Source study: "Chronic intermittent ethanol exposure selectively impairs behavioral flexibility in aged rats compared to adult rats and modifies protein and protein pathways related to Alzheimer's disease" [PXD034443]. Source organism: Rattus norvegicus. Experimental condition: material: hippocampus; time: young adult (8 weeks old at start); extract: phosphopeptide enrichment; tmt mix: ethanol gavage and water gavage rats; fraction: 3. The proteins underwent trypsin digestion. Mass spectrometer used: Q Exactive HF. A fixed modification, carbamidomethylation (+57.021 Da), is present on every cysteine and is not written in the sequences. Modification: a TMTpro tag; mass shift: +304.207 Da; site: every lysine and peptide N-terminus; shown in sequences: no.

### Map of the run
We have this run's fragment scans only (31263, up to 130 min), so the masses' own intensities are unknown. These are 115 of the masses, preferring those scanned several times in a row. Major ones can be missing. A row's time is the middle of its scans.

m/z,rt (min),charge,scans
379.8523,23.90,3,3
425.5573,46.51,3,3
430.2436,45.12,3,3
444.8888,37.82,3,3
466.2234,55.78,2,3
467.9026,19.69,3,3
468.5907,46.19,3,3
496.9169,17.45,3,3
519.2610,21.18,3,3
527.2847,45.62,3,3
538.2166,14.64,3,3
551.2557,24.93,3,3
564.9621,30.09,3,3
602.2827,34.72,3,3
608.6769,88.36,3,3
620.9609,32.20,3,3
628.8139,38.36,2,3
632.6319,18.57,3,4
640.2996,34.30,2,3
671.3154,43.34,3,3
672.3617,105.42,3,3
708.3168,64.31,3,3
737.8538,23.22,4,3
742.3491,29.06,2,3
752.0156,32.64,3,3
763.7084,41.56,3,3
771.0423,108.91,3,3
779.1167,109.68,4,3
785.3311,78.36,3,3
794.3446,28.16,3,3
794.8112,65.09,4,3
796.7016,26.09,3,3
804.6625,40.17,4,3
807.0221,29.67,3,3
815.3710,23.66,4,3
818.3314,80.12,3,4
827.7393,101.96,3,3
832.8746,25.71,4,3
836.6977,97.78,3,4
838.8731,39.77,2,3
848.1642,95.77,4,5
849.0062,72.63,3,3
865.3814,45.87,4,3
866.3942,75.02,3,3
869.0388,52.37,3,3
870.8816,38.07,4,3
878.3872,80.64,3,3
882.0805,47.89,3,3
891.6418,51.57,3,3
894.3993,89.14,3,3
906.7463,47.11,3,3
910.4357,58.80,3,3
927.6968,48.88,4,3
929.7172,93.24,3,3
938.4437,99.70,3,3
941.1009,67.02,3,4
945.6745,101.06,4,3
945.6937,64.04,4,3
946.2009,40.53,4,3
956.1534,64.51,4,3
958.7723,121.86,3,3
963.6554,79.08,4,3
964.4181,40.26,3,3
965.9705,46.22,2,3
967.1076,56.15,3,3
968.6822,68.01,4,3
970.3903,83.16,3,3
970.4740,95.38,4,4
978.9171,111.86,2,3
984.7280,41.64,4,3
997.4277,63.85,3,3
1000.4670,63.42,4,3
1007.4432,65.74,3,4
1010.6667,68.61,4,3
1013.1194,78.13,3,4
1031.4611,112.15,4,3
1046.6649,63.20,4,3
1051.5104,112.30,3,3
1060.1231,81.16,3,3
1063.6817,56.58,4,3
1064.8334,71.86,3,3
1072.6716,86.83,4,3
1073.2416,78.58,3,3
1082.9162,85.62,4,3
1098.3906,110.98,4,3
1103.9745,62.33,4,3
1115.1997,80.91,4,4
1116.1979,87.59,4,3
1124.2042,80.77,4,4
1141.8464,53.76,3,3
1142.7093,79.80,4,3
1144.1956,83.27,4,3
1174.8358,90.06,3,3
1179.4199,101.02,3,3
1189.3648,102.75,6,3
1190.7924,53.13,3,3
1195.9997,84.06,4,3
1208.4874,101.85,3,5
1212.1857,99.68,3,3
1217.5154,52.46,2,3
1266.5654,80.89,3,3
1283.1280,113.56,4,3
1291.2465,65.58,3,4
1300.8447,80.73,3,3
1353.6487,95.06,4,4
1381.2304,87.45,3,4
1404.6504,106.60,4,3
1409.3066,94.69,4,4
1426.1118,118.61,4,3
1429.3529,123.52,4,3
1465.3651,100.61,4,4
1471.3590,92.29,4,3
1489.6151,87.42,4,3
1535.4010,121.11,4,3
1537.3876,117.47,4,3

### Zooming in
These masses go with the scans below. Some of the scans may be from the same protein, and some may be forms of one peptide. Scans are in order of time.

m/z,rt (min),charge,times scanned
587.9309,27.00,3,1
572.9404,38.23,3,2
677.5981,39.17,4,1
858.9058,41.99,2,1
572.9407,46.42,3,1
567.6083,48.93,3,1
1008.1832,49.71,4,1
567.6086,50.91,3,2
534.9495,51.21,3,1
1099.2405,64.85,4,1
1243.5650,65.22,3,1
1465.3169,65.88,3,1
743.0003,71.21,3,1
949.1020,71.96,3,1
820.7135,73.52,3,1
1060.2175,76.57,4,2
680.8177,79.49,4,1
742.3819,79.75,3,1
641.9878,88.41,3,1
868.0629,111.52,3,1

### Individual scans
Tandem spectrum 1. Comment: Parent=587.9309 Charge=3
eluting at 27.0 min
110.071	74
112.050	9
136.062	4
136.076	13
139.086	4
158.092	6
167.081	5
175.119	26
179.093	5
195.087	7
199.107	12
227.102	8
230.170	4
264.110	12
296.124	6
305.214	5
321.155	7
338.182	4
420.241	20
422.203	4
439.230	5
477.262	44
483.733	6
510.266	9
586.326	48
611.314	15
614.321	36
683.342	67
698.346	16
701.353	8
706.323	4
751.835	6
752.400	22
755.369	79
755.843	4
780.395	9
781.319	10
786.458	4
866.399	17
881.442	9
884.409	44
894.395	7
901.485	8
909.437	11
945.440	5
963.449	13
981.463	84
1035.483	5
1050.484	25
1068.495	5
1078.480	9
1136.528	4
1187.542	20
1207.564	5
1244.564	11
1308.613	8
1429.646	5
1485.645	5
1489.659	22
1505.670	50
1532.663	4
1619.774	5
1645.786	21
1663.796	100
Labelled peaks: {"immonium H": 110.07, "immonium Y": 136.08, "y1-NH3": 158.09, "y1": 175.12, "internal-GH": 195.09, "internal-PE-CO": 199.11, "internal-PE": 227.10, "cleaved tag": 305.21, "y2-NH3": 321.16, "y2": 338.18, "b1": 420.24, "y3-NH3": 422.20, "y3": 439.23, "b2": 477.26, "b7-H3PO4^2": 483.73, "y4": 510.27, "a3": 586.33, "y5": 611.31, "b3": 614.32, "b4-H3PO4": 683.34, "y6": 698.35, "y7": 755.37, "b5-H3PO4": 780.40, "b4": 781.32, "y8-H2O": 866.40, "y8": 884.41, "b6-H3PO4": 909.44, "y9-H2O": 963.45, "y9": 981.46, "y10-H3PO4": 1050.48, "y11-H3PO4": 1187.54, "y12-H3PO4": 1244.56}
Putative peptide: DGHS(+79.97)PEGSTATYR, confident, 99%
Source protein: Peroxisomal membrane protein PEX14 (Pex14, Q642G4)

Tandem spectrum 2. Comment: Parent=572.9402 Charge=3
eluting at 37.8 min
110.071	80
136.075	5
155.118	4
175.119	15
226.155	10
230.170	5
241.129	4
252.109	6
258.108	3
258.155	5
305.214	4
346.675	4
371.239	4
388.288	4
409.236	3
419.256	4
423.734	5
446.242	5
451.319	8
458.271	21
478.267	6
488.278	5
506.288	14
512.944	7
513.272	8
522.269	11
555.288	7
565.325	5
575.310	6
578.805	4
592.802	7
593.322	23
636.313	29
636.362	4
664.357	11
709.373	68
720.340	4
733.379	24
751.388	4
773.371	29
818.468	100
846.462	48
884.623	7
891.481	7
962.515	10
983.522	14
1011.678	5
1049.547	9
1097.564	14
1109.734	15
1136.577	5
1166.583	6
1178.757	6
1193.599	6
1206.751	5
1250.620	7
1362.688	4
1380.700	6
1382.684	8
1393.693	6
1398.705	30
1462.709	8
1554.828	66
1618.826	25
Labelled peaks: {"immonium H": 110.07, "y1": 175.12, "y2-CH4SO": 258.16, "cleaved tag": 305.21, "y3-CH4SO": 371.24, "b2": 419.26, "y4-CH4SO": 458.27, "b3-H2O": 488.28, "b3": 506.29, "y4": 522.27, "a4": 565.33, "b4-H2O": 575.31, "b10-H3PO4^2": 592.80, "b4": 593.32, "y5": 636.31, "a5": 636.36, "b5": 664.36, "y6-CH4SO": 709.37, "b6-H3PO4": 733.38, "y6": 773.37, "b7-H3PO4": 846.46, "b8-H3PO4": 983.52, "b9-H3PO4": 1097.56}
Putative peptide: GGSSAS(+79.97)LHNSLM(+15.99)R, confident, 99%
Source protein: Sodium/potassium/calcium exchanger 2 (Slc24a2, O54701)

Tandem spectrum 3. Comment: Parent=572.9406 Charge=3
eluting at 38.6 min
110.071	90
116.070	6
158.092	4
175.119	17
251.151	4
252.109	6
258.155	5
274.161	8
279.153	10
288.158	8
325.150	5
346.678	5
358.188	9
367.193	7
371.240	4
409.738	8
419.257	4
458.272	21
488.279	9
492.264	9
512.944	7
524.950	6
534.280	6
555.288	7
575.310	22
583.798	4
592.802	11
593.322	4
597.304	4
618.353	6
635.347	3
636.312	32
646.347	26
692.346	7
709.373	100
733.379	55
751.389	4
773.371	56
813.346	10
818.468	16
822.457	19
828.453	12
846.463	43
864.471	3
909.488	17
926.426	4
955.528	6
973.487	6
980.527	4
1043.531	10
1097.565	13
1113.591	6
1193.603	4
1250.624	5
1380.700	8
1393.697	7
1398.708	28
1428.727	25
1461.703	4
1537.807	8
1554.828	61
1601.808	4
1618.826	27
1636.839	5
Same precursor as scan 2. A modification may sit on another residue here, which would move the fragments between the two sites. Shared peaks include scan 2's b2, y1, y5 and y6.
Labelled peaks: {"immonium H": 110.07, "y1-NH3": 158.09, "y1": 175.12, "internal-LH": 251.15, "internal-HN": 252.11, "y2-CH4SO": 258.16, "y3-CH4SO": 371.24, "b2": 419.26, "y4-CH4SO": 458.27, "b3-H3PO4": 488.28, "b8-H3PO4^2": 492.26, "b4-H3PO4": 575.31, "b10-H3PO4^2": 592.80, "y5": 636.31, "b5-H3PO4": 646.35, "y6-CH4SO": 709.37, "b6-H3PO4": 733.38, "y6": 773.37, "b6-H2O": 813.35, "y7-CH4SO": 822.46, "b7-H3PO4": 846.46, "y8-CH4SO": 909.49, "b7-H2O": 926.43, "y8": 973.49, "y9-CH4SO": 980.53, "b9-H3PO4": 1097.57}
Putative peptide: GGS(+79.97)SASLHNSLM(+15.99)R, leaning, 70% or GGSS(+79.97)ASLHNSLM(+15.99)R, doubtful, 30%
The doubt is over which residue is modified.
Source protein: Sodium/potassium/calcium exchanger 2 (Slc24a2, O54701)

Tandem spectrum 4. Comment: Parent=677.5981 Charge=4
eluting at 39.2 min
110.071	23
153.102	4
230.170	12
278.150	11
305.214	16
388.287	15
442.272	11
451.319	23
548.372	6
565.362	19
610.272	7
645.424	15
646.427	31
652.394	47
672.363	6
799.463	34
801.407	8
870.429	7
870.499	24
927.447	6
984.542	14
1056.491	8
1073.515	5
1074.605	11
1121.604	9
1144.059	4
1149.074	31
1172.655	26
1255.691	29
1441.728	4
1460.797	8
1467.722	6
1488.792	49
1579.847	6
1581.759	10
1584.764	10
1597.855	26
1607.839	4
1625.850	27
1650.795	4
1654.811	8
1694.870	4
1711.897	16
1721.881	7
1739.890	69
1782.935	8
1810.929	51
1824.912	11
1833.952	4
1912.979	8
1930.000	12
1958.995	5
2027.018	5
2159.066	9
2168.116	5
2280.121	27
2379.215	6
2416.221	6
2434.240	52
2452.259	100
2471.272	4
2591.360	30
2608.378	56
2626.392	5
Labelled peaks: {"immonium H": 110.07, "cleaved tag": 305.21, "b1": 442.27, "y1": 451.32, "y2": 565.36, "y3": 652.39, "b3": 672.36, "y4": 799.46, "b4": 801.41, "b5-H3PO4": 870.43, "y5": 870.50, "b6-H3PO4": 927.45, "y6": 984.54, "b7-H3PO4": 1056.49, "y7": 1121.60, "b8-H3PO4": 1488.79, "b9-H3PO4": 1625.85, "b10-H3PO4": 1739.89, "b11-H3PO4": 1810.93, "b14-H3PO4": 2159.07, "y14-H3PO4": 2168.12}
Putative peptide: HTEES(+79.97)GEKHNAFSNK, confident, 99%
Source protein: Secretogranin-1 (Chgb, O35314)

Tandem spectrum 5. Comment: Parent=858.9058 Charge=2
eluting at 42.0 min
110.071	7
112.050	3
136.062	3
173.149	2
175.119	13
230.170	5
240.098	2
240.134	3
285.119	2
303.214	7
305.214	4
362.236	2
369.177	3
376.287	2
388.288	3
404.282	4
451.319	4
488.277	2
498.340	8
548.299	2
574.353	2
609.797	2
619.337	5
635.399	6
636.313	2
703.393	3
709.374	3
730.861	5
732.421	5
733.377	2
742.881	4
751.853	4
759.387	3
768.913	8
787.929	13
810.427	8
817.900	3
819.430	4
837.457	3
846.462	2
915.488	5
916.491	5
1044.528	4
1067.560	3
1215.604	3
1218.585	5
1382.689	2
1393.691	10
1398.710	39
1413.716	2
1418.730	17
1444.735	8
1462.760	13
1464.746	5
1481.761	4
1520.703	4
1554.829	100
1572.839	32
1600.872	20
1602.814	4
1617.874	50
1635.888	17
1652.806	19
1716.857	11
Labelled peaks: {"immonium H": 110.07, "y1": 175.12, "cleaved tag": 305.21, "b1": 362.24, "b3-H3PO4": 488.28, "y5": 636.31, "y6-CH4SO": 709.37, "b6-H3PO4": 733.38, "b7-H3PO4": 846.46, "y9": 1044.53, "y10-CH4SO": 1067.56, "b12-H3PO4": 1444.74}
Putative peptide: GGS(+79.97)SASLHNSLM(+15.99)R, tentative, 55% or GGSS(+79.97)ASLHNSLM(+15.99)R, doubtful, 35%
The doubt is over which residue is modified.
Source protein: Sodium/potassium/calcium exchanger 2 (Slc24a2, O54701)

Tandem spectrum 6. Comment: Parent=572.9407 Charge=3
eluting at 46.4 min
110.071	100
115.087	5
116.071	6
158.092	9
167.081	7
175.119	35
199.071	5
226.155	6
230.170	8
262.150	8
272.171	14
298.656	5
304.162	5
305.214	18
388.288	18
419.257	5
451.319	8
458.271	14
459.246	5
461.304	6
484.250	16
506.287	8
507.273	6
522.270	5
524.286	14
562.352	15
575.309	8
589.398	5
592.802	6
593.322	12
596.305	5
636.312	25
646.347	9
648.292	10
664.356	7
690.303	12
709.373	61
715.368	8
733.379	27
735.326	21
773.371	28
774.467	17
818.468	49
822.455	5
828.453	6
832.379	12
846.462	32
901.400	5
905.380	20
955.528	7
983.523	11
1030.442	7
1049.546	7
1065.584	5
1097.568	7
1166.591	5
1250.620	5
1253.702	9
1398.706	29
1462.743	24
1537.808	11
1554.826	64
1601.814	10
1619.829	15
The same precursor as scan 2, but 9 min later. Shared peaks include that scan's b2, b3, b4, b5, y1, y4, y5 and y6.
Labelled peaks: {"immonium H": 110.07, "y1-NH3": 158.09, "y1": 175.12, "cleaved tag": 305.21, "b2": 419.26, "y4-CH4SO": 458.27, "b3": 506.29, "y4": 522.27, "b4-H2O": 575.31, "b10-H3PO4^2": 592.80, "b4": 593.32, "y5": 636.31, "b5-H2O": 646.35, "b5": 664.36, "y6-CH4SO": 709.37, "b6-H3PO4": 733.38, "y6": 773.37, "y7-CH4SO": 822.46, "b7-H3PO4": 846.46, "b8-H3PO4": 983.52, "b9-H3PO4": 1097.57}
Putative peptide: GGSSAS(+79.97)LHNSLM(+15.99)R, confident, 99%
Source protein: Sodium/potassium/calcium exchanger 2 (Slc24a2, O54701)

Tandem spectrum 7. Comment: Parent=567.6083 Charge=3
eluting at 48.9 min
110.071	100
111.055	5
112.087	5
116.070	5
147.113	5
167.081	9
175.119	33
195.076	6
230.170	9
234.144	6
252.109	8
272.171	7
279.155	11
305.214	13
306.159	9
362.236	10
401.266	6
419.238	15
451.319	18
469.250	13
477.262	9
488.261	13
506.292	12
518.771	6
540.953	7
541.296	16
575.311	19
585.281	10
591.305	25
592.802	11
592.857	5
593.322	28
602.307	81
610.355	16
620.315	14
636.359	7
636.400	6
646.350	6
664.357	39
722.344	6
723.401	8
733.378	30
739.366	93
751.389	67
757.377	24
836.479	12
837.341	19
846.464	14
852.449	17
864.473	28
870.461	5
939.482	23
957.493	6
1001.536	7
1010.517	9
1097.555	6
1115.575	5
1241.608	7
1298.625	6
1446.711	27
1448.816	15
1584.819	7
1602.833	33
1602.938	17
Against scan 2, this peptide measures about 16.00 Da lighter. The peaks in common include that scan's b3, b4, b5 and y1.
Labelled peaks: {"immonium H": 110.07, "immonium R-NH3": 112.09, "y1": 175.12, "internal-HN": 252.11, "cleaved tag": 305.21, "y2": 306.16, "b1": 362.24, "y3": 419.24, "y4-H3PO4": 488.26, "b3": 506.29, "b4-H2O": 575.31, "b10-H3PO4^2": 592.80, "b4": 593.32, "y5-H3PO4": 602.31, "a5": 636.36, "b5-H2O": 646.35, "b5": 664.36, "b6-H2O": 733.38, "y6-H3PO4": 739.37, "b6": 751.39, "a7": 836.48, "y6": 837.34, "b7-H2O": 846.46, "y7-H3PO4": 852.45, "b7": 864.47, "y8-H3PO4": 939.48, "b8": 1001.54, "y9-H3PO4": 1010.52, "b9-H2O": 1097.56, "b9": 1115.58, "y12-H3PO4": 1241.61}
Putative peptide: GGSSASLHNS(+79.97)LMR, confident, 99%
Source protein: Sodium/potassium/calcium exchanger 2 (Slc24a2, O54701)

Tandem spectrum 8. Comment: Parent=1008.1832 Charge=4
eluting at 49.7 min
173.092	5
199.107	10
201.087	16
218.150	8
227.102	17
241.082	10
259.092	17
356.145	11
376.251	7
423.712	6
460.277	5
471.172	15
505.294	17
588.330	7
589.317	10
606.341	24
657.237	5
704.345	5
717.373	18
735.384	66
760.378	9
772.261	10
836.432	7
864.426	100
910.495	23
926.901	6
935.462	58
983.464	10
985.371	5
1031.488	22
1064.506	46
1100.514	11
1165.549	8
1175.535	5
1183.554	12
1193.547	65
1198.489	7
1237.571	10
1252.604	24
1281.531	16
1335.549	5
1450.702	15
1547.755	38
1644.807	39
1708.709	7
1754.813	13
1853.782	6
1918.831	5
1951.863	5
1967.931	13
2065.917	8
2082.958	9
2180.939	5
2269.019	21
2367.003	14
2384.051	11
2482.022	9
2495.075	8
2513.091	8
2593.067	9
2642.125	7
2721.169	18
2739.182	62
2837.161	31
Labelled peaks: -
Putative peptide: unassigned

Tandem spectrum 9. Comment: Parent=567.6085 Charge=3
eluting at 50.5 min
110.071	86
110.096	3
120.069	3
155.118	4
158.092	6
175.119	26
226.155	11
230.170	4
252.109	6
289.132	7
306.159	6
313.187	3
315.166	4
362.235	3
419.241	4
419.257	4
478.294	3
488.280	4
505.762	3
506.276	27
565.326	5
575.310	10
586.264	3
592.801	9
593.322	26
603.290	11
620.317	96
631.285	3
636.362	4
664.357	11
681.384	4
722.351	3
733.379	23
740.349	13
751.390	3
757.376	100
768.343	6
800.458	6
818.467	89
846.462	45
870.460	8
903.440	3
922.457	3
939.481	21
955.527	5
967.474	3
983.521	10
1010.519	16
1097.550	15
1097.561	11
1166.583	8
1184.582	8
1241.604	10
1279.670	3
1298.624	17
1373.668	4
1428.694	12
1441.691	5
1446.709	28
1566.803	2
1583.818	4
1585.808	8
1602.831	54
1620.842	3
Same precursor as scan 7, but 2 min later. A modification may sit on another residue here, which would move the fragments between the two sites. The peaks in common include that scan's b1, b4, b5, y1, y2 and y3.
Labelled peaks: {"immonium H": 110.07, "y1-NH3": 158.09, "y1": 175.12, "internal-HN": 252.11, "y2-NH3": 289.13, "y2": 306.16, "internal-NSL": 315.17, "b1": 362.24, "y3": 419.24, "b2": 419.26, "a3": 478.29, "b3-H2O": 488.28, "y9-H3PO4^2": 505.76, "y4": 506.28, "a4": 565.33, "b4-H2O": 575.31, "b10-H3PO4^2": 592.80, "b4": 593.32, "y5-NH3": 603.29, "y5": 620.32, "a5": 636.36, "b5": 664.36, "b6-H3PO4": 733.38, "y6-NH3": 740.35, "y6": 757.38, "b7-H3PO4": 846.46, "y7": 870.46, "y8-H3PO4": 939.48, "b8-H3PO4": 983.52, "y9-H3PO4": 1010.52, "y10-H3PO4": 1097.55, "b9-H3PO4": 1097.56, "y12-H3PO4": 1241.60}
Putative peptide: GGSSAS(+79.97)LHNSLMR, confident, 99%
Source protein: Sodium/potassium/calcium exchanger 2 (Slc24a2, O54701)

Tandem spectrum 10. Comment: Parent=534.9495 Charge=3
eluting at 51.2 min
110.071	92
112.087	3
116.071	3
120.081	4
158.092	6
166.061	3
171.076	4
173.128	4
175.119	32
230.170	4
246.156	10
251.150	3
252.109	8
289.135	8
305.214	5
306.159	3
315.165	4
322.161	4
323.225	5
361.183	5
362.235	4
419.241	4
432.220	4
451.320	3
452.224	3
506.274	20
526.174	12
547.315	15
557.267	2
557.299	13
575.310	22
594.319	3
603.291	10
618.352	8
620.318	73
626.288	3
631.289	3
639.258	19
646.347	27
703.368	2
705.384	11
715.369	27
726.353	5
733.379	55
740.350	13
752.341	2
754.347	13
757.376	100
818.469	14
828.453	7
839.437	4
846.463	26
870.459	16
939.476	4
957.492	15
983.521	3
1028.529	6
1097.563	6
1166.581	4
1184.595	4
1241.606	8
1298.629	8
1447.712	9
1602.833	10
Compared with scan 7, this peptide measures about 97.98 Da lighter. The peaks in common include scan 7's b1, y1, y2 and y3.
Labelled peaks: {"immonium H": 110.07, "immonium R-NH3": 112.09, "y1-NH3": 158.09, "y1": 175.12, "internal-LH": 251.15, "internal-HN": 252.11, "y2-NH3": 289.14, "cleaved tag": 305.21, "y2": 306.16, "internal-NSL": 315.17, "b1": 362.24, "y3": 419.24, "internal-SLHN": 452.22, "y4": 506.27, "a4": 547.32, "b4-H2O": 557.30, "b4": 575.31, "y5-NH3": 603.29, "a5": 618.35, "y5": 620.32, "b5": 646.35, "a6": 705.38, "b6-H2O": 715.37, "b6": 733.38, "y6-NH3": 740.35, "y6": 757.38, "a7": 818.47, "b7-H2O": 828.45, "b7": 846.46, "y7": 870.46, "y8-H2O": 939.48, "y8": 957.49, "b8": 983.52, "y9": 1028.53, "b9": 1097.56, "b10-H2O": 1166.58, "b10": 1184.60, "y12": 1241.61, "precursor": 1602.83}
Putative peptide: GGS(-18.01)SASLHNSLMR, tentative, 60% or GGSS(-18.01)ASLHNSLMR, doubtful, 25%
The doubt is over which residue is modified.
Source protein: Sodium/potassium/calcium exchanger 2 (Slc24a2, O54701), if the peptide is right

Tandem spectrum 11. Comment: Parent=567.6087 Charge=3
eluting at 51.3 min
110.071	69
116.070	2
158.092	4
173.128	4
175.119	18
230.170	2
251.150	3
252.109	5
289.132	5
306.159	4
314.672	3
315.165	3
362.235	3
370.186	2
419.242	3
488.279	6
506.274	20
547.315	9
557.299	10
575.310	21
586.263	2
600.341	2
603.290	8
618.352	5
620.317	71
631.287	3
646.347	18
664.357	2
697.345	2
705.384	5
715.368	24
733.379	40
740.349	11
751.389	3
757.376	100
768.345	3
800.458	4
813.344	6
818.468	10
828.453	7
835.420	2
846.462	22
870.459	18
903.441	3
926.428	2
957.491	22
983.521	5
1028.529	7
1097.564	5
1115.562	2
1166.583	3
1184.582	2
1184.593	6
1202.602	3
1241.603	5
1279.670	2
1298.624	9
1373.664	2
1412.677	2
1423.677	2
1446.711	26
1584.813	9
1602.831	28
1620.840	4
The same precursor as scan 9. A modification may sit on another residue here, which would move the fragments between the two sites. The peaks in common include that scan's b1, y1, y2, y3, y4, y5, y6 and y7.
Labelled peaks: {"immonium H": 110.07, "y1-NH3": 158.09, "y1": 175.12, "internal-LH": 251.15, "internal-HN": 252.11, "y2-NH3": 289.13, "y2": 306.16, "internal-NSL": 315.17, "b1": 362.24, "y6-H2O^2": 370.19, "y3": 419.24, "b3-H3PO4": 488.28, "y4": 506.27, "b4-H3PO4": 575.31, "y5-NH3": 603.29, "y5": 620.32, "b5-H3PO4": 646.35, "b6-H3PO4": 733.38, "y6-NH3": 740.35, "y6": 757.38, "b6-H2O": 813.34, "b7-H3PO4": 846.46, "y7": 870.46, "b7-H2O": 926.43, "y8": 957.49, "b8-H3PO4": 983.52, "y9": 1028.53, "b9-H3PO4": 1097.56, "y10": 1115.56, "y11-H3PO4": 1184.58, "b10-H3PO4": 1184.59, "y12-H3PO4": 1241.60}
Putative peptide: GGS(+79.97)SASLHNSLMR, confident, 98%
Source protein: Sodium/potassium/calcium exchanger 2 (Slc24a2, O54701)

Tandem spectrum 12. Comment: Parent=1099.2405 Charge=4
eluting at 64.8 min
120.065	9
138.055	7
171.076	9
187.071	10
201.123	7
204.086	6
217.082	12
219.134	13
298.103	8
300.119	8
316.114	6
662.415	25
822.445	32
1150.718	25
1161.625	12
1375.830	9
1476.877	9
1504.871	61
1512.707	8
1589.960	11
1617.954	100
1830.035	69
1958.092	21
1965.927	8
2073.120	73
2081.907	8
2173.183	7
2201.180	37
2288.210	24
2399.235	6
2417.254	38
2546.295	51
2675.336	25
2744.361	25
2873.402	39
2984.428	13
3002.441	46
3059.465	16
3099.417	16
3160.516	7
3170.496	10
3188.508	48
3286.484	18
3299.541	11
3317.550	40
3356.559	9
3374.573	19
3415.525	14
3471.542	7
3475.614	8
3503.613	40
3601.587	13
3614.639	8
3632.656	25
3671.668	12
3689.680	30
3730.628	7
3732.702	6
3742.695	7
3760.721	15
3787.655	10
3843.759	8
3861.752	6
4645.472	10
Labelled peaks: {"y1": 120.07, "internal-EG": 187.07, "y2-H2O": 201.12, "internal-SE": 217.08, "y2": 219.13, "internal-EEG-H2O": 298.10, "internal-EEG": 316.11, "b4": 1150.72, "b6": 1375.83, "a7": 1476.88, "b7": 1504.87, "a8": 1589.96, "b8": 1617.95, "b10": 1830.04, "b11": 1958.09, "b12": 2073.12, "a13": 2173.18, "b13": 2201.18, "b14": 2288.21, "b15-H2O": 2399.24, "b15": 2417.25, "b16": 2546.30, "b17": 2675.34, "b18-H3PO4": 2744.36, "b19-H3PO4": 2873.40, "b20-H3PO4": 3002.44, "b21-H3PO4": 3059.47, "b22-H3PO4": 3188.51, "b22": 3286.48, "b23-H3PO4": 3317.55, "b24-H3PO4": 3374.57, "b23": 3415.53, "b25-H3PO4": 3503.61, "b25": 3601.59, "b26-H3PO4": 3632.66, "b27-H3PO4": 3689.68, "b26": 3730.63, "b28-H3PO4": 3760.72, "b27": 3787.66, "b29-H3PO4": 3861.75}
Putative peptide: RQEKPQELPDQDQSEEES(+79.97)EEGEEGEEGATSEVT, confident, 98%
Source protein: Secretogranin-1 (Chgb, O35314)

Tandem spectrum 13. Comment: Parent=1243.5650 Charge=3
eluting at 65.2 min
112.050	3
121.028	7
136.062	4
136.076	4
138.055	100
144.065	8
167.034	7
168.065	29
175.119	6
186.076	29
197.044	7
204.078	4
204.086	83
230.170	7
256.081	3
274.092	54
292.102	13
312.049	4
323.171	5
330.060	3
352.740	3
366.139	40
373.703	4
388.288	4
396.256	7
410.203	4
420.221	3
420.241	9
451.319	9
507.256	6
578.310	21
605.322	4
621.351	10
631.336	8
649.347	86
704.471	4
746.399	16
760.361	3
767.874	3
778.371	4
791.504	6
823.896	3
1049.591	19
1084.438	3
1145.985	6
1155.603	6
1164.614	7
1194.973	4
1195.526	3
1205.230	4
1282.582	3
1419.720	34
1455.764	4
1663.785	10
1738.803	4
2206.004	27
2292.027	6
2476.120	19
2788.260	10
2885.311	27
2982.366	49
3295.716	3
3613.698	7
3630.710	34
Labelled peaks: {"internal-PPQ": 323.17, "y3^2": 352.74, "y4^2": 396.26, "internal-PPQS": 410.20, "internal-PPPQ": 420.22, "b1": 420.24, "y1": 451.32, "internal-PPPQS": 507.26, "b3": 578.31, "a4": 621.35, "b4-H2O": 631.34, "b4": 649.35, "y3": 704.47, "b5": 746.40, "y10-H3PO4^2": 767.87, "y4": 791.50, "y6": 1049.59, "b9": 1155.60, "y7": 1164.61, "y9-H3PO4": 1419.72, "y11-H3PO4": 1663.79, "y18-H3PO4": 2292.03, "y20-H3PO4": 2476.12, "y23-H3PO4": 2788.26, "y24-H3PO4": 2885.31, "y25-H3PO4": 2982.37}
Putative peptide: DGTAPPPQSPSSPGSGQDEDWS(+79.97)DEESPRK, confident, 99%
Source protein: Protein kinase C and casein kinase substrate in neurons 3 (Pacsin3, A0A8I6AS02)

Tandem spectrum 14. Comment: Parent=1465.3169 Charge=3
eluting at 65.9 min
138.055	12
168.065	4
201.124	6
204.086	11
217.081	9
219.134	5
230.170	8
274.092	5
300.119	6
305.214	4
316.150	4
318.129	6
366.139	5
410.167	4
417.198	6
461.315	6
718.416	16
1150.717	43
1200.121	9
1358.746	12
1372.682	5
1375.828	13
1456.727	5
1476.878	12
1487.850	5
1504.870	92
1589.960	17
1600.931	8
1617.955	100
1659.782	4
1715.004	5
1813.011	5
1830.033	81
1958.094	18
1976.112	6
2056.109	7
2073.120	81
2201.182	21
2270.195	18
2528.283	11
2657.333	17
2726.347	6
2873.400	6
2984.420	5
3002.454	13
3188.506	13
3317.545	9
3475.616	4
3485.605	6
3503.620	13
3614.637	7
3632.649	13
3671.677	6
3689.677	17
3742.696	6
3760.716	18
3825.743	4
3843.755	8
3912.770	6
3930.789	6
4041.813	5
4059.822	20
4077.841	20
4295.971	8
The same neutral mass as scan 12, at another charge. A modification may sit on another residue here, which would move the fragments between the two sites. Recurring here: scan 12's b6, b7, b8, b10, b11, b12, b13 and y2.
Labelled peaks: {"y2-H2O": 201.12, "internal-ES": 217.08, "y2": 219.13, "internal-TSE-H2O": 300.12, "cleaved tag": 305.21, "internal-SEV": 316.15, "internal-TSE": 318.13, "y4-H2O": 417.20, "b1": 461.32, "b3": 718.42, "b4": 1150.72, "b15-H3PO4^2": 1200.12, "b18-H3PO4^2": 1372.68, "b6": 1375.83, "a7": 1476.88, "b7-NH3": 1487.85, "b7": 1504.87, "a8": 1589.96, "b8-NH3": 1600.93, "b8": 1617.96, "b9": 1715.00, "b10-NH3": 1813.01, "b10": 1830.03, "b11": 1958.09, "b12-NH3": 2056.11, "b12": 2073.12, "b13": 2201.18, "b14-H3PO4": 2270.20, "b16-H3PO4": 2528.28, "b17-H3PO4": 2657.33, "b19-H3PO4": 2873.40, "b20-H3PO4": 3002.45, "b22-H3PO4": 3188.51, "b23-H3PO4": 3317.55, "b25-H3PO4": 3503.62, "b26-H3PO4": 3632.65, "b27-H3PO4": 3689.68, "b28-H3PO4": 3760.72, "b31-H3PO4": 4077.84}
Putative peptide: RQEKPQELPDQDQS(+79.97)EEESEEGEEGEEGATSEVT, confident, 99%
Source protein: Secretogranin-1 (Chgb, O35314)

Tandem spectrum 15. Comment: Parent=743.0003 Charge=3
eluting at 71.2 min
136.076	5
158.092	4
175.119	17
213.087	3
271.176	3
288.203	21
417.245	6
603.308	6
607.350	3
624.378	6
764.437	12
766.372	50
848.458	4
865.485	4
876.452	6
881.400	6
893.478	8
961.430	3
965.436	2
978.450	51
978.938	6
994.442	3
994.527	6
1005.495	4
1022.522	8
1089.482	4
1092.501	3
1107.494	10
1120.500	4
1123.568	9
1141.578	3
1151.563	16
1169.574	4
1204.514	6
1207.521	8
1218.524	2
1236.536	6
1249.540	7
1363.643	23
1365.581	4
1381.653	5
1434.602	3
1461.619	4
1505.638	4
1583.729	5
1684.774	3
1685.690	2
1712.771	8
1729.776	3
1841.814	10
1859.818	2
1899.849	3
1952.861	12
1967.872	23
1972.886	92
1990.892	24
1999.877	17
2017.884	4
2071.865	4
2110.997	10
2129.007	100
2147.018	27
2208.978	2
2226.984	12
Labelled peaks: {"immonium Y": 136.08, "y1-NH3": 158.09, "y1": 175.12, "internal-PD": 213.09, "y2-NH3": 271.18, "y2": 288.20, "y3": 417.25, "y5": 603.31, "b2-NH3": 607.35, "b2": 624.38, "b4-H3PO4": 764.44, "y6": 766.37, "y7": 881.40, "b5-H3PO4": 893.48, "y8-NH3": 961.43, "y8": 978.45, "b6-H3PO4": 1022.52, "y9-H2O": 1089.48, "a6": 1092.50, "y9": 1107.49, "b6": 1120.50, "b7-H3PO4": 1151.56, "y10-H2O": 1218.52, "y10": 1236.54, "b7": 1249.54, "b9-H3PO4": 1363.64, "y11": 1365.58, "y12-H3PO4": 1434.60, "b9": 1461.62, "y13-H3PO4": 1505.64, "b11-H3PO4": 1583.73, "b12-H3PO4": 1712.77, "b13-H3PO4": 1841.81, "precursor": 2226.98}
Putative peptide: YRAS(+79.97)EEEPDYGEELR, confident, 99%
Source protein: Secretogranin-1 (Chgb, O35314)

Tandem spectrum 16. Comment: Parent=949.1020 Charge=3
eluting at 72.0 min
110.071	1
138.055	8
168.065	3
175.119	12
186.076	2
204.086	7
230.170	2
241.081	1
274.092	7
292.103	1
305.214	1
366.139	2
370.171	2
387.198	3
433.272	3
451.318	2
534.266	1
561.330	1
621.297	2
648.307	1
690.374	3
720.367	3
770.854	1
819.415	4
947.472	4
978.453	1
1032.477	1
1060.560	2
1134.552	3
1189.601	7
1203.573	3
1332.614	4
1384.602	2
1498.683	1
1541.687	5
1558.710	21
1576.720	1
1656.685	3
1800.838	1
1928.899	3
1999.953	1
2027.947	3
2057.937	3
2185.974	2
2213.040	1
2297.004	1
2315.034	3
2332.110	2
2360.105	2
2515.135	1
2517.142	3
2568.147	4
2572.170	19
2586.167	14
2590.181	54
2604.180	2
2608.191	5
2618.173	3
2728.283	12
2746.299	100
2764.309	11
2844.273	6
Labelled peaks: {"y1": 175.12, "cleaved tag": 305.21, "y3-NH3": 370.17, "y3": 387.20, "b1": 433.27, "y4": 534.27, "b2": 561.33, "y5": 621.30, "b3": 690.37, "y6": 720.37, "b4": 819.42, "b5": 947.47, "y8": 978.45, "b6": 1060.56, "y9": 1134.55, "b7": 1189.60, "y10-H3PO4": 1203.57, "y11-H3PO4": 1332.61, "y13-H3PO4": 1558.71, "y13": 1656.69, "y15-H3PO4": 1800.84, "y16-H3PO4": 1928.90, "b14-H3PO4": 2027.95, "y17-H3PO4": 2057.94, "y19-H3PO4": 2315.03}
Putative peptide: QQEEQLEPEES(+79.97)REEVSFPDR, confident, 99%
Source protein: Secretogranin-1 (Chgb, O35314)

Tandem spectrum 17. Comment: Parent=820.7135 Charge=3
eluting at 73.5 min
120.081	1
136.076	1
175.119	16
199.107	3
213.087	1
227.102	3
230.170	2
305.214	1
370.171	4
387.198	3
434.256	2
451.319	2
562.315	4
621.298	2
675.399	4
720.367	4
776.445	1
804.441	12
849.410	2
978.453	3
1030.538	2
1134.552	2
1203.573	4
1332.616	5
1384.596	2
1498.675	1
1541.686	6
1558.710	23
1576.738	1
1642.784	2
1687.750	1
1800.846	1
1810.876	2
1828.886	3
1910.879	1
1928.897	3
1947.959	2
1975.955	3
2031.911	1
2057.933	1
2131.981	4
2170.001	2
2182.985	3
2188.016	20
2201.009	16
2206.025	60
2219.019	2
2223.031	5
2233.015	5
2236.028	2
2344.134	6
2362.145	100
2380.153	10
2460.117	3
Against scan 16, the neutral mass is about 385.17 Da lighter. The peaks in common include that scan's y1, y3, y5, y6, y8 and y9. Shifted by that mass: that scan's b4 to 434.26 (b1 here), b5 to 562.32 (b2 here), b6 to 675.40 (b3 here), b7 to 804.44 (b4 here).
Labelled peaks: {"immonium F": 120.08, "y1": 175.12, "cleaved tag": 305.21, "y3-NH3": 370.17, "y3": 387.20, "b1": 434.26, "b2": 562.32, "y5": 621.30, "b3": 675.40, "y6": 720.37, "a4": 776.45, "b4": 804.44, "y7": 849.41, "y8": 978.45, "b6": 1030.54, "y9": 1134.55, "y10-H3PO4": 1203.57, "y11-H3PO4": 1332.62, "y13-H3PO4": 1558.71, "b11-H3PO4": 1642.78, "y14-H3PO4": 1687.75, "y15-H3PO4": 1800.85, "b13-H3PO4": 1828.89, "y16-H3PO4": 1928.90, "b14-H3PO4": 1975.96, "b16-H3PO4": 2188.02, "precursor": 2460.12}
Putative peptide: EQLEPEES(+79.97)REEVSFPDR, confident, 99%
Source protein: Secretogranin-1 (Chgb, O35314)

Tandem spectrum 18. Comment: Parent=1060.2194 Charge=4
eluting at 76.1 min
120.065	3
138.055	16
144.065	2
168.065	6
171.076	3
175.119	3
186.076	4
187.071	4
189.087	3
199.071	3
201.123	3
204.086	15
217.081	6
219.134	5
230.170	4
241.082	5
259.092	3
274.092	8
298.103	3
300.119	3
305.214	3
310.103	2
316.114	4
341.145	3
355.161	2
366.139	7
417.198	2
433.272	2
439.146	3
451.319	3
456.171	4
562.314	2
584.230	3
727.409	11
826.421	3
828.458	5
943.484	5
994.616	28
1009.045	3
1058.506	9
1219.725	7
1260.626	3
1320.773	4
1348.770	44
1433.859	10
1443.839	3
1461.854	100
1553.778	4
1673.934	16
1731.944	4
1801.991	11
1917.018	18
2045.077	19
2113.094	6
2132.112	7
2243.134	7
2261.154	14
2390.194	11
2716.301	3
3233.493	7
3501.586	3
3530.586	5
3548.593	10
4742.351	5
Labelled peaks: {"y1": 120.07, "internal-EG": 187.07, "internal-SE-CO": 189.09, "internal-SE-H2O": 199.07, "y2-H2O": 201.12, "internal-SE": 217.08, "y2": 219.13, "internal-EE-H2O": 241.08, "internal-EE": 259.09, "internal-EEG-H2O": 298.10, "cleaved tag": 305.21, "internal-EEG": 316.11, "internal-PDQ": 341.15, "internal-PQE": 355.16, "y4-H3PO4": 417.20, "b1": 433.27, "internal-PDQD": 456.17, "b2": 562.31, "internal-PDQDQ": 584.23, "b9-H2O^2": 828.46, "b3": 994.62, "b5": 1219.73, "a6": 1320.77, "b6": 1348.77, "a7": 1433.86, "b7-H2O": 1443.84, "b7": 1461.85, "b9": 1673.93, "b10": 1801.99, "b11": 1917.02, "b12": 2045.08, "b13": 2132.11, "b14-H2O": 2243.13, "b14": 2261.15, "b15": 2390.19}
Putative peptide: QEKPQELPDQDQSEEESEEGEEGEEGATS(+79.97)EVT, tentative, 40% or QEKPQELPDQDQSEEES(+79.97)EEGEEGEEGATSEVT, tentative, 40% or QEKPQELPDQDQSEEESEEGEEGEEGAT(+79.97)SEVT, doubtful, 15%
The doubt is over which residue is modified.
Source protein: Secretogranin-1 (Chgb, O35314)

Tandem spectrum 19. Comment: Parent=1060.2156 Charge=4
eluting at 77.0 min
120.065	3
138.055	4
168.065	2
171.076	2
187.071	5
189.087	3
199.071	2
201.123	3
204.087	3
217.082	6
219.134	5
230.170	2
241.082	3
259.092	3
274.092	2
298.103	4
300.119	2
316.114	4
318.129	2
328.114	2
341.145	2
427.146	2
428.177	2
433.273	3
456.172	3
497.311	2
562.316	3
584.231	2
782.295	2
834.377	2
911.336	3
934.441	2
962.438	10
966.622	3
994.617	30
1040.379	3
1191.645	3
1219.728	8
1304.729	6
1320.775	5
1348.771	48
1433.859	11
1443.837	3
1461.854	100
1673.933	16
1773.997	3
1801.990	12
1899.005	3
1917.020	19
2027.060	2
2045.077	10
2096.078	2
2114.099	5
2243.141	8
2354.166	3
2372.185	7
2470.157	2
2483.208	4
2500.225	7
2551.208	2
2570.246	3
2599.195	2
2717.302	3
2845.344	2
Compared with scan 14, this peptide measures about 156.10 Da lighter. Recurring here: scan 14's y2. Shifted by that mass: that scan's b3 to 562.32 (b2 here), b4 to 994.62 (b3 here), b6 to 1219.73 (b5 here), b7 to 1348.77 (b6 here), b8 to 1461.85 (b7 here).
Labelled peaks: {"y1": 120.07, "internal-TS-H2O": 171.08, "internal-EG": 187.07, "internal-TS": 189.09, "internal-ES-H2O": 199.07, "y2-H2O": 201.12, "internal-ES": 217.08, "y2": 219.13, "internal-EE-H2O": 241.08, "internal-EE": 259.09, "internal-EEG-H2O": 298.10, "internal-TSE-H2O": 300.12, "internal-EEG": 316.11, "internal-TSE": 318.13, "internal-PDQ": 341.15, "b1": 433.27, "internal-PDQD": 456.17, "b2": 562.32, "internal-PDQDQ": 584.23, "a3": 966.62, "b3": 994.62, "b5": 1219.73, "a6": 1320.78, "b6": 1348.77, "a7": 1433.86, "b7-H2O": 1443.84, "b7": 1461.85, "b9": 1673.93, "a10": 1774.00, "b10": 1801.99, "b11-H2O": 1899.01, "b11": 1917.02, "b12-H2O": 2027.06, "b12": 2045.08, "b13-H3PO4": 2114.10, "b14-H3PO4": 2243.14, "b15-H3PO4": 2372.19, "b15": 2470.16, "b16": 2599.20, "b18-H3PO4": 2717.30}
Putative peptide: QEKPQELPDQDQS(+79.97)EEESEEGEEGEEGATSEVT, confident, 99%
Source protein: Secretogranin-1 (Chgb, O35314)

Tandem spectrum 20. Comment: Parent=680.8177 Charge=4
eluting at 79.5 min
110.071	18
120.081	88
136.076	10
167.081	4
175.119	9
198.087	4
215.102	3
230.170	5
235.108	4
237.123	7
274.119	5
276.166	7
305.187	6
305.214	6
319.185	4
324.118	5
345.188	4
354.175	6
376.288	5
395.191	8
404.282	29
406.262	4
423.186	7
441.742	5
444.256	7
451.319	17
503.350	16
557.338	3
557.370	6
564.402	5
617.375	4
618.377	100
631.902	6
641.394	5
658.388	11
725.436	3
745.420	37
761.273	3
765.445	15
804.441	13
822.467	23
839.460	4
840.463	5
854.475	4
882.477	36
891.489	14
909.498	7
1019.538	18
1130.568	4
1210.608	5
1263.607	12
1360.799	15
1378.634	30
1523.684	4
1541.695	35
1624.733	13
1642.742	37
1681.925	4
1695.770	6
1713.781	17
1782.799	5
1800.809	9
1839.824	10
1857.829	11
Labelled peaks: {"immonium H": 110.07, "immonium F": 120.08, "immonium Y": 136.08, "y1": 175.12, "internal-VD": 215.10, "y2": 276.17, "cleaved tag": 305.21, "y3-H3PO4": 345.19, "a1": 376.29, "b1": 404.28, "internal-SATY": 423.19, "y8-H3PO4^2": 441.74, "y4-H3PO4": 444.26, "b2": 503.35, "y5-H3PO4": 557.34, "b3": 618.38, "y6-H3PO4": 658.39, "y7-H3PO4": 745.42, "b4": 765.45, "b5": 822.47, "y8-H3PO4": 882.48, "b6-H2O": 891.49, "b6": 909.50, "y9-H3PO4": 1019.54, "y11-H3PO4": 1263.61, "y12-H3PO4": 1378.63, "y13-H3PO4": 1541.70, "y14-H3PO4": 1642.74, "y15-H3PO4": 1713.78, "y16-H3PO4": 1800.81, "y17-H3PO4": 1857.83}
Putative peptide: VVDFGSATYDDEHHSTLVS(+79.97)TR, fairly confident, 95%
Source protein: dual-specificity kinase (Clk4, A0ABK0LU04)

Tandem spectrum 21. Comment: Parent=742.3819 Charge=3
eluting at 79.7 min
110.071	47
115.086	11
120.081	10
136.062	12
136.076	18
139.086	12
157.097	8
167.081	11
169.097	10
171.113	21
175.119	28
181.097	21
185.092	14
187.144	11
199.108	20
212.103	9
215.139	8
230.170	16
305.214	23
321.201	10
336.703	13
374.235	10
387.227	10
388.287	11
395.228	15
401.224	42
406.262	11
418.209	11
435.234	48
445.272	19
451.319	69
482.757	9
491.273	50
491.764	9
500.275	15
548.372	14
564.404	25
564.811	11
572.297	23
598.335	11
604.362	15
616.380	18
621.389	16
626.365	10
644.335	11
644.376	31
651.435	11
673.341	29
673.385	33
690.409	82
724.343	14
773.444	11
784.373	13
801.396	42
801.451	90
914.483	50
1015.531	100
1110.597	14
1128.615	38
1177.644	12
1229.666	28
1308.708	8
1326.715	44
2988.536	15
Labelled peaks: {"immonium H": 110.07, "immonium Y": 136.08, "internal-PT-CO": 171.11, "y1": 175.12, "internal-PT-H2O": 181.10, "internal-TL-CO": 187.14, "internal-PT": 199.11, "internal-TL": 215.14, "cleaved tag": 305.21, "y3-NH3": 418.21, "y3": 435.23, "b2": 491.27, "y9^2": 564.81, "y4": 572.30, "b3": 604.36, "y5": 673.34, "b4-H3PO4": 673.39, "y6-NH3": 784.37, "y6": 801.40, "y7": 914.48, "y8": 1015.53, "y9-H2O": 1110.60, "y9": 1128.62, "y10": 1229.67, "y11-H2O": 1308.71, "y11": 1326.72}
Putative peptide: GELS(+79.97)QPTLTIQTHPYR, confident, 99%
Source protein: protein-tyrosine-phosphatase (Ptprt, A0ABK0M3K7)

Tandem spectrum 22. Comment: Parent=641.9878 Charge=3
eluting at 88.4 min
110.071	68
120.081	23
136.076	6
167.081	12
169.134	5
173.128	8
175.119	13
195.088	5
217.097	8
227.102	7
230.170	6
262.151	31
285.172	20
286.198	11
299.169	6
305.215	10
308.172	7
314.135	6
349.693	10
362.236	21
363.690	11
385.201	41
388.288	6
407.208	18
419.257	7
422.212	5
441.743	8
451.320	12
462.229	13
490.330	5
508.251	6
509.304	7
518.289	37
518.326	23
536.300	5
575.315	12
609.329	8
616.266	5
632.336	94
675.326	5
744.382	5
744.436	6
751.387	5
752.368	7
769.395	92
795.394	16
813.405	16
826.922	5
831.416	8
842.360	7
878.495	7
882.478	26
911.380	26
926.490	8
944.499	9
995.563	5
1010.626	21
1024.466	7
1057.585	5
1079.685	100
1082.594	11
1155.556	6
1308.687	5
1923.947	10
Labelled peaks: {"immonium H": 110.07, "y1": 175.12, "internal-HG": 195.09, "internal-PE": 227.10, "y2": 262.15, "cleaved tag": 305.22, "internal-IHG": 308.17, "internal-PES": 314.14, "b1": 362.24, "y7^2": 385.20, "y8^2": 441.74, "y4": 462.23, "b3-H3PO4": 518.29, "y5": 575.32, "precursor-H3PO4^3": 609.33, "b3": 616.27, "y6": 632.34, "b10^2": 675.33, "b5-H3PO4": 744.38, "y7-H2O": 751.39, "y7-NH3": 752.37, "y7": 769.40, "b6-H3PO4": 831.42, "b5": 842.36, "y8": 882.48, "b6-H2O": 911.38, "b7-H3PO4": 944.50, "y9": 995.56, "b7-H2O": 1024.47, "b8-H3PO4": 1057.59, "y10": 1082.59, "b8": 1155.56, "y12": 1308.69, "precursor": 1923.95}
Putative peptide: GSS(+79.97)PESLIHGIAESR, leaning, 80% or GS(+79.97)SPESLIHGIAESR, doubtful, 15%
The doubt is over which residue is modified.
Source protein: Dedicator of cytokinesis 11 (Dock11, A0A0G2JV16)

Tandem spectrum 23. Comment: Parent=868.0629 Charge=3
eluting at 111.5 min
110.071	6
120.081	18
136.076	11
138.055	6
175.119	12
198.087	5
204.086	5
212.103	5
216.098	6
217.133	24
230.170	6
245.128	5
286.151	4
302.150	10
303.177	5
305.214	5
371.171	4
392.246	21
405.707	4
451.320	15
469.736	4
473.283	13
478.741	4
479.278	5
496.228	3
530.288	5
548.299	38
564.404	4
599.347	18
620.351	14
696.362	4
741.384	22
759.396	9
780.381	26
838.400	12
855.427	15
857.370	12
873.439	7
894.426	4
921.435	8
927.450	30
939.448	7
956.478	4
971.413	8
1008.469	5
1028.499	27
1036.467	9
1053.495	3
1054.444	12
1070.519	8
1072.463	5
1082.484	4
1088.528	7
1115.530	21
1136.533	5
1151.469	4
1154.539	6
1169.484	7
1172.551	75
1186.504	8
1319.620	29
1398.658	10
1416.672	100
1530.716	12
Labelled peaks: {"immonium F": 120.08, "y1": 175.12, "internal-NT-H2O": 198.09, "internal-PN": 212.10, "internal-NT": 216.10, "internal-PF-CO": 217.13, "internal-PF": 245.13, "y2-NH3": 286.15, "internal-PFG": 302.15, "y2": 303.18, "cleaved tag": 305.21, "b1": 392.25, "y4": 473.28, "b2": 479.28, "b3-H3PO4": 548.30, "y5": 620.35, "b5-H3PO4": 759.40, "y6": 780.38, "b5": 857.37, "b6-H3PO4": 873.44, "y7": 927.45, "b6": 971.41, "y8": 1028.50, "b7-H2O": 1054.44, "b7": 1072.46, "b8-H3PO4": 1088.53, "y9": 1115.53, "y10-H2O": 1154.54, "b8-NH3": 1169.48, "y10": 1172.55, "b8": 1186.50, "y11": 1319.62, "y12-H2O": 1398.66, "y12": 1416.67, "y13": 1530.72}
Putative peptide: SSS(+79.97)PNNTNPFGSTFCFGLQR, confident, 98%
Source protein: Phagosome assembly factor 1 (Phaf1, O08654)

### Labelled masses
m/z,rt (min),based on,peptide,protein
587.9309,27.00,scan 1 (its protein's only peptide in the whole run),DGHS(+79.97)PEGSTATYR,Pex14 (rests on one peptide)
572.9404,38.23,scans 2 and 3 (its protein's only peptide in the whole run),GGSSAS(+79.97)LHNSLM(+15.99)R,Slc24a2 (rests on one peptide)
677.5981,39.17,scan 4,HTEES(+79.97)GEKHNAFSNK,Chgb
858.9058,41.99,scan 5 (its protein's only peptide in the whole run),GGS(+79.97)SASLHNSLM(+15.99)R (site uncertain),Slc24a2 (rests on one peptide)
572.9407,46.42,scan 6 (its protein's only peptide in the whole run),GGSSAS(+79.97)LHNSLM(+15.99)R,Slc24a2 (rests on one peptide)
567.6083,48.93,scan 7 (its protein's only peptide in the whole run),GGSSASLHNS(+79.97)LMR,Slc24a2 (rests on one peptide)
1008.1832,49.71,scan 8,unknown,-
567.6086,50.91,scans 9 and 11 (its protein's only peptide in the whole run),GGSSAS(+79.97)LHNSLMR,Slc24a2 (rests on one peptide)
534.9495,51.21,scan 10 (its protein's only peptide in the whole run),GGS(-18.01)SASLHNSLMR (uncertain),"Slc24a2, if the peptide is right (rests on one peptide)"
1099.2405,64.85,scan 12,RQEKPQELPDQDQSEEES(+79.97)EEGEEGEEGATSEVT,Chgb
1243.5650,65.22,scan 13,DGTAPPPQSPSSPGSGQDEDWS(+79.97)DEESPRK,Pacsin3
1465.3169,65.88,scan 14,RQEKPQELPDQDQS(+79.97)EEESEEGEEGEEGATSEVT,Chgb
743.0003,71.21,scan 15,YRAS(+79.97)EEEPDYGEELR,Chgb
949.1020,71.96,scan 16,QQEEQLEPEES(+79.97)REEVSFPDR,Chgb
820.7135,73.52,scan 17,EQLEPEES(+79.97)REEVSFPDR,Chgb
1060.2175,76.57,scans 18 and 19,QEKPQELPDQDQS(+79.97)EEESEEGEEGEEGATSEVT,Chgb
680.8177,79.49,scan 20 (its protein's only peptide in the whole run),VVDFGSATYDDEHHSTLVS(+79.97)TR,Clk4 (rests on one peptide)
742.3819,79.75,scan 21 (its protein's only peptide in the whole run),GELS(+79.97)QPTLTIQTHPYR,Ptprt (rests on one peptide)
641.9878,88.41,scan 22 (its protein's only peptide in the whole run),GSS(+79.97)PESLIHGIAESR (site uncertain),Dock11 (rests on one peptide)
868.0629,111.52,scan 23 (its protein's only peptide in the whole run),SSS(+79.97)PNNTNPFGSTFCFGLQR,Phaf1 (rests on one peptide)

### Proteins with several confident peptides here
- Scans 4, 12, 14, 15, 16, 17, 18 and 19: 6 peptides of Secretogranin-1 (Chgb, O35314). These scans cover residues 186-200, 242-274, 330-344 and 480-499 of its 675 residues.